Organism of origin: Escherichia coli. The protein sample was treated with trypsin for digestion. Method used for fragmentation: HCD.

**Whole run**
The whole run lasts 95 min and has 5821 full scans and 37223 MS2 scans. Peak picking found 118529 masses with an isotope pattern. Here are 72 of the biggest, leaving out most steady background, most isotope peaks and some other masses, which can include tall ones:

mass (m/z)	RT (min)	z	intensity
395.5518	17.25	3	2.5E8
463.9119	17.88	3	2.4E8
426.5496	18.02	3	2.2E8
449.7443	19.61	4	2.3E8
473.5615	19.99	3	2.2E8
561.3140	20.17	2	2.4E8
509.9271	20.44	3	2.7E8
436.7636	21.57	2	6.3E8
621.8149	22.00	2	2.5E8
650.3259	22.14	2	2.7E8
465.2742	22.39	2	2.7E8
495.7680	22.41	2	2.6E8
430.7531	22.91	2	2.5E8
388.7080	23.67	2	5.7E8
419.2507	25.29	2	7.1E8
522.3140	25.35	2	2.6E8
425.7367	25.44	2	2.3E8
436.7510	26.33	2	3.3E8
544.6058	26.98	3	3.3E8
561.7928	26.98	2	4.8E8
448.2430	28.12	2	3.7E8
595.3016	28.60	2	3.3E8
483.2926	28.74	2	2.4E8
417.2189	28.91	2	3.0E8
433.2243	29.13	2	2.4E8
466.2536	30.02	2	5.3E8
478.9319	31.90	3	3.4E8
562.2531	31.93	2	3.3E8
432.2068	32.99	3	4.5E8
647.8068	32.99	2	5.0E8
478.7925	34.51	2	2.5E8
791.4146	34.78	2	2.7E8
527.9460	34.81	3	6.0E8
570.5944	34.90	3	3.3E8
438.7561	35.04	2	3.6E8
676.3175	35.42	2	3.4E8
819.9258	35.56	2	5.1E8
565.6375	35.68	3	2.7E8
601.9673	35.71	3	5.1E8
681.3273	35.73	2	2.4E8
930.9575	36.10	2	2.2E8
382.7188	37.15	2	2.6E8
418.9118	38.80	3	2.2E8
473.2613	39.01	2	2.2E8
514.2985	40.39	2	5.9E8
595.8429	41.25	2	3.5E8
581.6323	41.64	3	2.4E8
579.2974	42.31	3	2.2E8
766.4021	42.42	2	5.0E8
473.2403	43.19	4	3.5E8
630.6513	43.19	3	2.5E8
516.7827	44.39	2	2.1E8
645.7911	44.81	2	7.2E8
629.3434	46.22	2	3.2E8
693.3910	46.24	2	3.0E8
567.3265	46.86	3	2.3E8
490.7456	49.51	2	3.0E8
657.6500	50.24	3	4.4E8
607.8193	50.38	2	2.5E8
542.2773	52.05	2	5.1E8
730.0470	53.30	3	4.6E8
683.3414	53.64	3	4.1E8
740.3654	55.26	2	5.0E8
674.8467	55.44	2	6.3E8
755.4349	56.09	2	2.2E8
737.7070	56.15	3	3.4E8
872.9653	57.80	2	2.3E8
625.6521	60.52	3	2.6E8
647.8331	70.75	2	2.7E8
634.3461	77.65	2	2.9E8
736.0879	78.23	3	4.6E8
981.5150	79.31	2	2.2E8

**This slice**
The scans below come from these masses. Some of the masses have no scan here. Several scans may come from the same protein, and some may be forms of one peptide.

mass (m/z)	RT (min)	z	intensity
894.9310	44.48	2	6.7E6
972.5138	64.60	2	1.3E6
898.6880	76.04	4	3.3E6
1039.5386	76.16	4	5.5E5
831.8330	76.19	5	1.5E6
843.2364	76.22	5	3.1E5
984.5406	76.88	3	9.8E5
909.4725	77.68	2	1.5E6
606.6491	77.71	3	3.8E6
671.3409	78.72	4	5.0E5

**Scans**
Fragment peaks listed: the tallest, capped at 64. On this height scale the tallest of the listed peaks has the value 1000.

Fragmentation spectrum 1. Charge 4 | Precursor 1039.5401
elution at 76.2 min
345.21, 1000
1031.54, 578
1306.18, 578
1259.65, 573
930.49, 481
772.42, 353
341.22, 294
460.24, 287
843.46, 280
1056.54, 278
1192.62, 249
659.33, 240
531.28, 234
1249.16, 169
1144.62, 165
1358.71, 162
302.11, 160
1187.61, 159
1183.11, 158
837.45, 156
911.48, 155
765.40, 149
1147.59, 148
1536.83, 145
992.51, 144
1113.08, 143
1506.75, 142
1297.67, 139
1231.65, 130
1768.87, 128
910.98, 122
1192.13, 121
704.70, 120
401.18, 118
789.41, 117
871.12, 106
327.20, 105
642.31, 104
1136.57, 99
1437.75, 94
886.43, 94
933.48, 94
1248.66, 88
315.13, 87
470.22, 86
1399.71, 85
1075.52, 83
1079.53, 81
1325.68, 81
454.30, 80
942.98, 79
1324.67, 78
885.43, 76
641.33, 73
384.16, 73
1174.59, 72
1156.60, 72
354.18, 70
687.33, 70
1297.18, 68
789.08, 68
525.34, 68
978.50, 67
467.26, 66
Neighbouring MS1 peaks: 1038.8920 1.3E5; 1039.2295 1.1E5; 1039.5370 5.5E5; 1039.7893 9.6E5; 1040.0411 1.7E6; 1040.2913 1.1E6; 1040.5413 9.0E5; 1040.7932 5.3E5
Hits:
1. NIILAAHTTHDHIVHFYQLSALDWVDITSALQADPTK 0.99
From: Hydrogenase-2 large chain (hybC, P0ACE1)
Annotated peaks:
| m/z | ion |
|---|---|
| 302.11 | internal DW |
| 315.13 | internal QAD |
| 327.20 | y3-H2O |
| 341.22 | b3 |
| 345.21 | y3 |
| 401.18 | internal DWV |
| 454.30 | b4 |
| 460.24 | y4 |
| 525.34 | b5 |
| 531.28 | y5 |
| 641.33 | y6-H2O |
| 642.31 | y6-NH3 |
| 659.33 | y6 |
| 704.70 | b18³⁺ |
| 772.42 | y7 |
| 837.45 | b15²⁺ |
| 843.46 | y8 |
| 871.12 | b23³⁺ |
| 910.98 | b16²⁺ |
| 911.48 | b16²⁺ M+1 |
| 930.49 | y9 |
| 992.51 | b17²⁺ |
| 1031.54 | y10 |
| 1056.54 | b18²⁺ |
| 1113.08 | b19²⁺ |
| 1144.62 | y11 |
| 1147.59 | b20-H2O²⁺ |
| 1156.60 | b20²⁺ |
| 1183.11 | b21-H2O²⁺ |
| 1187.61 | b11 |
| 1192.13 | b21²⁺ |
| 1248.66 | b22²⁺ |
| 1249.16 | b22²⁺ M+1 |
| 1259.65 | y12 |
| 1297.67 | b23-NH3²⁺ |
| 1306.18 | b23²⁺ |
| 1324.67 | b12 |
| 1325.68 | b12 M+1 |
| 1358.71 | y13 |
| 1437.75 | b13 |
| 1536.83 | b14 |

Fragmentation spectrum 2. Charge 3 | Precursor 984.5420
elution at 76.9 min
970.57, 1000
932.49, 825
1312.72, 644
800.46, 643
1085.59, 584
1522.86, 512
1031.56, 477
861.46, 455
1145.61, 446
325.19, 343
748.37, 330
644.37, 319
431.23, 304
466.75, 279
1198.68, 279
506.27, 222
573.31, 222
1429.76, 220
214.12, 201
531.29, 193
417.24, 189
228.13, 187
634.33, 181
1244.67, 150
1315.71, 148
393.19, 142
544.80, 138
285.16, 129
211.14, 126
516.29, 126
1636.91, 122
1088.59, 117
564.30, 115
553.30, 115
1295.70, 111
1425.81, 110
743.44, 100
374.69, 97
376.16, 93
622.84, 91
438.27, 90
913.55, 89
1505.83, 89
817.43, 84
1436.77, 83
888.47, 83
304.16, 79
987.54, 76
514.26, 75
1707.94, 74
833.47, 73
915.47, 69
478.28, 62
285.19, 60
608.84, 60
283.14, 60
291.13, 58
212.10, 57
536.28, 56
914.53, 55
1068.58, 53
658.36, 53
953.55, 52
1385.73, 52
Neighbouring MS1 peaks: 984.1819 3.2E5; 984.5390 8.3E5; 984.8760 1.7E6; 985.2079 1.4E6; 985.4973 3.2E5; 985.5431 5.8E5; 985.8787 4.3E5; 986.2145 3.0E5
Hits:
1. [Carbamidomethyl]-TPHIQNLAVGGVANPINLDGLGVLNLER 0.70
2. other 0.30
From: Hydrogenase-2 large chain (hybC, P0ACE1), if the peptide is right
Annotated peaks:
| m/z | ion |
|---|---|
| 211.14 | internal PI |
| 212.10 | internal NP |
| 214.12 | internal VGG |
| 228.13 | a2 |
| 283.14 | internal ANP |
| 285.16 | internal VAN |
| 304.16 | y2 |
| 325.19 | internal NPI |
| 374.69 | b6²⁺ |
| 393.19 | b3 |
| 431.23 | b7²⁺ |
| 438.27 | internal PINL |
| 466.75 | b8²⁺ |
| 478.28 | a4 |
| 506.27 | b4 |
| 514.26 | y4-NH3 |
| 516.29 | b9²⁺ |
| 531.29 | y4 |
| 536.28 | b10-NH3²⁺ |
| 544.80 | b10²⁺ |
| 553.30 | internal PINLD |
| 564.30 | b11-H2O²⁺ |
| 573.31 | b11²⁺ |
| 622.84 | b12²⁺ |
| 634.33 | b5 |
| 644.37 | y5 |
| 658.36 | b13²⁺ |
| 743.44 | y6 |
| 748.37 | b6 |
| 800.46 | y7 |
| 833.47 | a7 |
| 861.46 | b7 |
| 913.55 | y8 |
| 915.47 | b8-NH3 |
| 932.49 | b8 |
| 970.57 | y9 |
| 1031.56 | b9 |
| 1068.58 | y10-NH3 |
| 1085.59 | y10 |
| 1088.59 | b10 |
| 1145.61 | b11 |
| 1198.68 | y11 |
| 1244.67 | b12 |
| 1295.70 | y12-NH3 |
| 1312.72 | y12 |
| 1315.71 | b13 |
| 1425.81 | y13 |
| 1429.76 | b14 |
| 1505.83 | y14-NH3 |
| 1522.86 | y14 |
| 1636.91 | y15 |
| 1707.94 | y16 |

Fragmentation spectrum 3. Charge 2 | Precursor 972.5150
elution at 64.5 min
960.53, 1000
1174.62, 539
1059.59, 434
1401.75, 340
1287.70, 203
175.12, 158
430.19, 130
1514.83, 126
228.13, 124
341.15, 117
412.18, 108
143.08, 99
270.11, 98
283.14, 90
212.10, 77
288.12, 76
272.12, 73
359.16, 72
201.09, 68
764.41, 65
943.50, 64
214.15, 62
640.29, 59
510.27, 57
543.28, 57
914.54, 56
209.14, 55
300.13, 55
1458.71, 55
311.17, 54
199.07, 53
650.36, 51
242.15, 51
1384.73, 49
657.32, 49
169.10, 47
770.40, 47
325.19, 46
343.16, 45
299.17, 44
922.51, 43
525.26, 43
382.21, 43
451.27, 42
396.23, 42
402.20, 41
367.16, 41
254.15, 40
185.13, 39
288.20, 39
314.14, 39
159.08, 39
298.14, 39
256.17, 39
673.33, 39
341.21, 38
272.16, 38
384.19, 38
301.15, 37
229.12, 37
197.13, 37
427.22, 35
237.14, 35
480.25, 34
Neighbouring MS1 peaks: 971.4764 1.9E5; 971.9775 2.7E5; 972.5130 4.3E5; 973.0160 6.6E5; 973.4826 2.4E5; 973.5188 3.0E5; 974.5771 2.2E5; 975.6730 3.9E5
Hits:
1. AAESALNIDVPVNAQYIR 0.99
From: Hydrogenase-2 large chain (hybC, P0ACE1)
Annotated peaks:
| m/z | ion |
|---|---|
| 143.08 | b2 |
| 159.08 | internal SA |
| 175.12 | y1 |
| 185.13 | internal AL |
| 197.13 | internal VP |
| 201.09 | internal AE |
| 228.13 | internal LN |
| 229.12 | internal ID |
| 254.15 | internal SAL-H2O |
| 270.11 | internal AES-H2O |
| 272.12 | b3 |
| 272.16 | internal SAL |
| 288.12 | internal AES |
| 288.20 | y2 |
| 299.17 | internal ALN |
| 311.17 | internal PVN |
| 341.15 | b4-H2O |
| 343.16 | internal NID |
| 359.16 | b4 |
| 382.21 | internal PVNA |
| 402.20 | a5 |
| 412.18 | b5-H2O |
| 430.19 | b5 |
| 451.27 | y3 |
| 510.27 | internal PVNAQ |
| 525.26 | b6-H2O |
| 543.28 | b6 |
| 640.29 | b7-NH3 |
| 650.36 | y5 |
| 657.32 | b7 |
| 673.33 | internal PVNAQY |
| 764.41 | y6 |
| 770.40 | b8 |
| 943.50 | y8-NH3 |
| 960.53 | y8 |
| 1059.59 | y9 |
| 1174.62 | y10 |
| 1287.70 | y11 |
| 1384.73 | y12-NH3 |
| 1401.75 | y12 |
| 1514.83 | y13 |

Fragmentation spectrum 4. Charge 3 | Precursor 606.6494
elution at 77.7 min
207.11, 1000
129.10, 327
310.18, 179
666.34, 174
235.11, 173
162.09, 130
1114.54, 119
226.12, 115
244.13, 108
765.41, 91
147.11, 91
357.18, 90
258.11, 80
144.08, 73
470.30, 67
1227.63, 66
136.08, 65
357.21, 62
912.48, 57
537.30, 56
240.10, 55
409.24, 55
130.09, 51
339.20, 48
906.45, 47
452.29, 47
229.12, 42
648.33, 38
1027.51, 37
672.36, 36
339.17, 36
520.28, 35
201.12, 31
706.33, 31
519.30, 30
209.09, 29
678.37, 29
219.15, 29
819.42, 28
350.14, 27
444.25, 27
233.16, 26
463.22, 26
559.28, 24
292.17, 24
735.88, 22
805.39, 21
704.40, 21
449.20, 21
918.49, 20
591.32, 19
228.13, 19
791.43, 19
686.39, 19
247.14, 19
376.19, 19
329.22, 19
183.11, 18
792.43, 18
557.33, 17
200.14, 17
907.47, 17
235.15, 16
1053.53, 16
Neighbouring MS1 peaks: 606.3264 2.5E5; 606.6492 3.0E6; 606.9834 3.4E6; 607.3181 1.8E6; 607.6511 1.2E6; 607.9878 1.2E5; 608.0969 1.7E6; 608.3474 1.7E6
Hits:
1. SFIDKLSDFVEQVYK 0.99
From: Hydrogenase-2 large chain (hybC, P0ACE1)
Annotated peaks:
| m/z | ion |
|---|---|
| 129.10 | y1-H2O |
| 130.09 | y1-NH3 |
| 136.08 | Y immonium |
| 147.11 | y1 |
| 183.11 | internal LS-H2O |
| 200.14 | internal QV-CO |
| 201.12 | internal LS |
| 207.11 | a2 |
| 219.15 | internal FV-CO |
| 228.13 | internal QV |
| 229.12 | internal ID |
| 235.11 | b2 |
| 240.10 | internal EQ-H2O |
| 244.13 | internal DK |
| 247.14 | internal FV |
| 258.11 | internal EQ |
| 292.17 | y2-H2O |
| 310.18 | y2 |
| 329.22 | internal KLS |
| 339.17 | internal VEQ-H2O |
| 350.14 | internal SDF |
| 357.18 | internal VEQ |
| 357.21 | internal IDK |
| 376.19 | internal FID |
| 409.24 | y3 |
| 444.25 | internal DKLS |
| 449.20 | internal SDFV |
| 463.22 | b4 |
| 470.30 | internal IDKL |
| 519.30 | y4-H2O |
| 520.28 | y4-NH3 |
| 537.30 | y4 |
| 591.32 | b5 |
| 648.33 | y5-H2O |
| 666.34 | y5 |
| 678.37 | y11²⁺ |
| 686.39 | b6-H2O |
| 704.40 | b6 |
| 735.88 | y12²⁺ |
| 765.41 | y6 |
| 791.43 | b7 |
| 792.43 | y13²⁺ |
| 906.45 | b8 |
| 912.48 | y7 |
| 1027.51 | y8 |
| 1053.53 | b9 |
| 1114.54 | y9 |
| 1227.63 | y10 |

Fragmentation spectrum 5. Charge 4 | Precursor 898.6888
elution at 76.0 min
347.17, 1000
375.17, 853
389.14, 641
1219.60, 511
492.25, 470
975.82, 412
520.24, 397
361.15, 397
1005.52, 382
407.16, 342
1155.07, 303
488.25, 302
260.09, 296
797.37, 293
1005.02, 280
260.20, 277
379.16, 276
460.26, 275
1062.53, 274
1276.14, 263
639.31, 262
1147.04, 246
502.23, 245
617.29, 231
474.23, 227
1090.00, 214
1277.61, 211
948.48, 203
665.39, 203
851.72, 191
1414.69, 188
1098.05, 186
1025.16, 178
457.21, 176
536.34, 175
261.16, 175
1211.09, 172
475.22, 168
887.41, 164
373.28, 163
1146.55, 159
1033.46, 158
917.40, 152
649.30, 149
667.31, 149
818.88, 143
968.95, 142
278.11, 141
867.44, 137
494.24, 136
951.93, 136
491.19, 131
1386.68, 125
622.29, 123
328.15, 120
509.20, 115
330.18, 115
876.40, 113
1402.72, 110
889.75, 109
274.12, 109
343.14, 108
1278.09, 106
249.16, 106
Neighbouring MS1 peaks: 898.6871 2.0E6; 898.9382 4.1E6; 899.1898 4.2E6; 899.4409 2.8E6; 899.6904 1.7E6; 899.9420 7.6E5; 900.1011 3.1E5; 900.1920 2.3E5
Hits:
1. N[Deamidated]GSFLFPGGYIENADLSSYRPITSHSDEYLIK 0.95
From: Hydrogenase-2 large chain (hybC, P0ACE1)
Annotated peaks:
| m/z | ion |
|---|---|
| 260.09 | b3 |
| 260.20 | y2 |
| 261.16 | internal FL |
| 278.11 | internal GGY |
| 373.28 | y3 |
| 375.17 | internal PGGY |
| 379.16 | a4 |
| 389.14 | b4-H2O |
| 407.16 | b4 |
| 488.25 | internal PGGYI |
| 492.25 | a5 |
| 494.24 | y8-NH3²⁺ |
| 502.23 | b5-H2O |
| 520.24 | b5 |
| 536.34 | y4 |
| 617.29 | internal PGGYIE |
| 639.31 | a6 |
| 649.30 | b6-H2O |
| 665.39 | y5 |
| 667.31 | b6 |
| 867.44 | y7 |
| 948.48 | y16²⁺ |
| 975.82 | y26³⁺ |
| 1005.02 | y17²⁺ |
| 1005.52 | y17²⁺ M+1 |
| 1062.53 | y18²⁺ |
| 1098.05 | y19²⁺ |
| 1146.55 | y20-NH3²⁺ |
| 1147.04 | y20-NH3²⁺ M+1 |
| 1155.07 | y20²⁺ |
| 1211.09 | y21-NH3²⁺ |
| 1219.60 | y21²⁺ |
| 1276.14 | y22²⁺ |
| 1402.72 | y12 |
| 1414.69 | y25²⁺ |

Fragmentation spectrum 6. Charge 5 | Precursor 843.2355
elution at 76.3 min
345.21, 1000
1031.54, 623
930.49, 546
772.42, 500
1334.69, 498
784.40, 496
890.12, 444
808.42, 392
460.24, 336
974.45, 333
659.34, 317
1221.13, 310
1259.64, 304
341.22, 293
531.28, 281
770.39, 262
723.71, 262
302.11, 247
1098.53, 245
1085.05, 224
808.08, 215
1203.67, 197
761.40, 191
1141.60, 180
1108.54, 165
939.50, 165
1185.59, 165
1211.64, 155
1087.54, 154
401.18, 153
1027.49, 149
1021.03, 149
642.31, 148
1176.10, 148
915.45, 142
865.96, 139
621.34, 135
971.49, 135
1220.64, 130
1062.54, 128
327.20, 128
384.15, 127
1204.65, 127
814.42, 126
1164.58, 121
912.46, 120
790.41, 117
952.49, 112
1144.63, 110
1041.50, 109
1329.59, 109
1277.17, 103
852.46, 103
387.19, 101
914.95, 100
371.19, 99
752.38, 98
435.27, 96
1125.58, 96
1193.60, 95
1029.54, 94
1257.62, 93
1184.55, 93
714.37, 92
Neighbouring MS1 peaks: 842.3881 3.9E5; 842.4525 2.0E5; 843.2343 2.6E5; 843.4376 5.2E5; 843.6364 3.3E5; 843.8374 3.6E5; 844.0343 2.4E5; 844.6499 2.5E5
Hits:
1. NIILAAH[Carbamidomethyl]TTHDHIVHFYQLSALDWVDITSALQADPTK 0.15
2. NIILAAHTTHDH[Carbamidomethyl]IVHFYQLSALDWVDITSALQADPTK 0.15
3. NIILAAHTTH[Carbamidomethyl]DHIVHFYQLSALDWVDITSALQADPTK 0.15
4. NIILAAHTTHDHIVH[Carbamidomethyl]FYQLSALDWVDITSALQADPTK 0.15
5. other 0.40
The fragments leave the site open.
From: Hydrogenase-2 large chain (hybC, P0ACE1), if the peptide is right
Annotated peaks for the first candidate:
| m/z | ion |
|---|---|
| 302.11 | internal DW |
| 327.20 | y3-H2O |
| 341.22 | b3 |
| 345.21 | y3 |
| 387.19 | internal SALD |
| 401.18 | internal DWV |
| 460.24 | y4 |
| 531.28 | y5 |
| 642.31 | y6-NH3 |
| 659.34 | y6 |
| 723.71 | b18³⁺ |
| 761.40 | b19³⁺ |
| 772.42 | y7 |
| 790.41 | b20³⁺ |
| 865.96 | b15²⁺ |
| 890.12 | b23³⁺ |
| 930.49 | y9 |
| 939.50 | b16²⁺ |
| 1021.03 | b17²⁺ |
| 1031.54 | y10 |
| 1085.05 | b18²⁺ |
| 1141.60 | b19²⁺ |
| 1144.63 | y11 |
| 1176.10 | b20-H2O²⁺ |
| 1211.64 | b21-H2O²⁺ |
| 1220.64 | b21²⁺ |
| 1221.13 | b21²⁺ M+1 |
| 1259.64 | y12 |
| 1277.17 | b22²⁺ |
| 1334.69 | b23²⁺ |

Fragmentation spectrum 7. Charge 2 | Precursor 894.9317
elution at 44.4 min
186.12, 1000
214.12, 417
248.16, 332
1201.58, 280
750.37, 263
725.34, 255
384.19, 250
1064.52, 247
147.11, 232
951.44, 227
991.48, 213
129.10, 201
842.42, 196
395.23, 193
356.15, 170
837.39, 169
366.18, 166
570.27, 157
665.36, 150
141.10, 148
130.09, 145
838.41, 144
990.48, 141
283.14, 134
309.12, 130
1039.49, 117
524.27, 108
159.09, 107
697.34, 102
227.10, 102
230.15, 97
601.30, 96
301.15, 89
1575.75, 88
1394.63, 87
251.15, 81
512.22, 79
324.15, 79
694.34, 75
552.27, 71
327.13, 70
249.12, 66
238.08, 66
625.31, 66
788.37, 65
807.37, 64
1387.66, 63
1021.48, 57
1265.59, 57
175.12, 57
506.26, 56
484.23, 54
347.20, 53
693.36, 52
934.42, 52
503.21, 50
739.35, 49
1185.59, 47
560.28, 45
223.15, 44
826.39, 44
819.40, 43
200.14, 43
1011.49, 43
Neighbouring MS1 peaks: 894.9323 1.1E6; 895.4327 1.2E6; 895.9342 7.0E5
Hits:
1. [Carbamidomethyl]-GVSTWHLNSPEEFTK 0.70
2. other 0.30
From: Hydrogenase-2 large chain (hybC, P0ACE1), if the peptide is right
Annotated peaks:
| m/z | ion |
|---|---|
| 129.10 | y1-H2O |
| 130.09 | y1-NH3 |
| 147.11 | y1 |
| 159.09 | W immonium |
| 186.12 | a2 |
| 214.12 | b2 |
| 223.15 | internal HL-CO |
| 227.10 | internal PE |
| 230.15 | y2-H2O |
| 248.16 | y2 |
| 249.12 | internal FT |
| 251.15 | internal HL |
| 283.14 | b3-H2O |
| 301.15 | b3 |
| 324.15 | internal WH |
| 356.15 | internal PEE |
| 384.19 | b4-H2O |
| 395.23 | y3 |
| 503.21 | internal PEEF |
| 506.26 | y4-H2O |
| 512.22 | internal STWH |
| 524.27 | y4 |
| 570.27 | b5-H2O |
| 601.30 | y10²⁺ |
| 697.34 | a6 |
| 725.34 | b6 |
| 750.37 | y6 |
| 788.37 | y13²⁺ |
| 837.39 | y7 |
| 838.41 | b7 |
| 934.42 | y8-NH3 |
| 951.44 | y8 |
| 1011.49 | a9 |
| 1021.48 | b9-H2O |
| 1039.49 | b9 |
| 1064.52 | y9 |
| 1201.58 | y10 |
| 1265.59 | b11 |
| 1387.66 | y11 |
| 1394.63 | b12 |
| 1575.75 | y13 |

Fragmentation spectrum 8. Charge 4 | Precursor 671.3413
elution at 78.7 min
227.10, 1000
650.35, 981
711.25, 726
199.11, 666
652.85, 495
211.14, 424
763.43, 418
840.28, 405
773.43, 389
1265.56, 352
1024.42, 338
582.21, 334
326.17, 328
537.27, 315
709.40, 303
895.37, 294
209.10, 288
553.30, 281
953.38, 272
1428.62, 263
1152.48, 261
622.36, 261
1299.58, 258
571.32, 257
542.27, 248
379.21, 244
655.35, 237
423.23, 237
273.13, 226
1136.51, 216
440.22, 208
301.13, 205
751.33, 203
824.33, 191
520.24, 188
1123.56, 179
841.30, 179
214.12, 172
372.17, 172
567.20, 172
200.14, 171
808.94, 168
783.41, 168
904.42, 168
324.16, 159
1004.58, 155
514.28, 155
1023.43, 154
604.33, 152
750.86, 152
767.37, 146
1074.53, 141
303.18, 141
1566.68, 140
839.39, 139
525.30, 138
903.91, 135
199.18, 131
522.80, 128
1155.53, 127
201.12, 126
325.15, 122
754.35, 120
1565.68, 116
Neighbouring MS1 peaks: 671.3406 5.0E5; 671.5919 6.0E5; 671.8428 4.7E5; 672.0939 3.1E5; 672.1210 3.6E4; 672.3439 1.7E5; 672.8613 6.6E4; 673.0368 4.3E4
Hits:
1. LPPEVNLIAVAHYLQALEC[Glutathione]QR 0.90
From: Hydrogenase-2 large chain (hybC, P0ACE1)
Annotated peaks:
| m/z | ion |
|---|---|
| 211.14 | b2 |
| 303.18 | y2 |
| 324.16 | internal PPE |
| 326.17 | internal PEV |
| 372.17 | internal AHY |
| 379.21 | internal AVAH |
| 423.23 | internal PPEV |
| 440.22 | internal PEVN |
| 537.27 | internal PPEVN |
| 542.27 | internal HYLQ |
| 553.30 | internal PEVNL |
| 650.35 | b6 |
| 709.40 | b13²⁺ |
| 711.25 | y3 |
| 763.43 | b7 |
| 903.91 | y13²⁺ |
| 904.42 | y13²⁺ M+1 |
| 953.38 | y5 |
| 1024.42 | y6 |
| 1123.56 | y17²⁺ |
| 1152.48 | y7 |
| 1265.56 | y8 |
| 1428.62 | y9 |
| 1565.68 | y10 |
| 1566.68 | y10 M+1 |

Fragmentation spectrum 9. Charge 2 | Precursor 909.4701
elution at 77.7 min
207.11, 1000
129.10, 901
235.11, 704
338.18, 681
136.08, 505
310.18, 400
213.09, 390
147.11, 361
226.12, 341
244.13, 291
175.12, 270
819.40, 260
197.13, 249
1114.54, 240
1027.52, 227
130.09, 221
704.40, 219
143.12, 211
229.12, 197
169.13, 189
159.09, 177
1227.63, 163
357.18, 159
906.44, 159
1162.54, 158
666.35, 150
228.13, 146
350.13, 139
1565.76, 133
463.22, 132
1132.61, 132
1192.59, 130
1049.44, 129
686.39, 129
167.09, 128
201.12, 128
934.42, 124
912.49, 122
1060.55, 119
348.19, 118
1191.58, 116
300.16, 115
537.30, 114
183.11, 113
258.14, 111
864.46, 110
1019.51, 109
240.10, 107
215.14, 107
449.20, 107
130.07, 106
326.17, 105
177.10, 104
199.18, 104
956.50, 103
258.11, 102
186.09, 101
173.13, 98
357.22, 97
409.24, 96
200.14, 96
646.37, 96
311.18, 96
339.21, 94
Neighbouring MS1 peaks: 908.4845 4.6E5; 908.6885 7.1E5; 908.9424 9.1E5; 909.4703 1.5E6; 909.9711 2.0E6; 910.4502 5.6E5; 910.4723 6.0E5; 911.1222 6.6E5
Same neutral mass as scan 4, in a different charge state and at about the same time. Recurring here: scan 4's y2, y3, y4, y5, y7, y8, y9 and y10.
Hits:
1. SFIDKLSDFVEQVYK 0.99
From: Hydrogenase-2 large chain (hybC, P0ACE1)
Annotated peaks:
| m/z | ion |
|---|---|
| 129.10 | y1-H2O |
| 130.09 | y1-NH3 |
| 136.08 | Y immonium |
| 147.11 | y1 |
| 207.11 | a2 |
| 235.11 | b2 |
| 310.18 | y2 |
| 348.19 | b3 |
| 350.13 | internal SDF |
| 357.18 | internal VEQ |
| 357.22 | internal IDK |
| 409.24 | y3 |
| 449.20 | internal SDFV |
| 463.22 | b4 |
| 537.30 | y4 |
| 666.35 | y5 |
| 686.39 | b6-H2O |
| 704.40 | b6 |
| 912.49 | y7 |
| 1027.52 | y8 |
| 1114.54 | y9 |
| 1227.63 | y10 |

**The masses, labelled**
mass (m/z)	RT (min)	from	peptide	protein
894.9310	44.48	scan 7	[Carbamidomethyl]-GVSTWHLNSPEEFTK (uncertain)	hybC, if the peptide is right
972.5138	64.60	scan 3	AAESALNIDVPVNAQYIR	hybC
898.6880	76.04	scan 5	N[Deamidated]GSFLFPGGYIENADLSSYRPITSHSDEYLIK	hybC
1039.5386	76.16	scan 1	NIILAAHTTHDHIVHFYQLSALDWVDITSALQADPTK	hybC
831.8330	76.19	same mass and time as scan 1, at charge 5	NIILAAHTTHDHIVHFYQLSALDWVDITSALQADPTK	hybC
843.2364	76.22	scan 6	NIILAAH[Carbamidomethyl]TTHDHIVHFYQLSALDWVDITSALQADPTK (only a guess)	hybC, if the peptide is right
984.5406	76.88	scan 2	[Carbamidomethyl]-TPHIQNLAVGGVANPINLDGLGVLNLER (uncertain)	hybC, if the peptide is right
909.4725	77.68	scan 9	SFIDKLSDFVEQVYK	hybC
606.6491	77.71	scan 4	SFIDKLSDFVEQVYK	hybC
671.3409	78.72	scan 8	LPPEVNLIAVAHYLQALEC[Glutathione]QR	hybC

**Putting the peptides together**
- Scans 1, 3, 4, 5, 8 and 9: 5 peptides of Hydrogenase-2 large chain (hybC, P0ACE1). These scans cover residues 75-129, 179-199, 245-259 and 294-325 of its 567 residues. Scans 2, 6 and 7 may belong here too.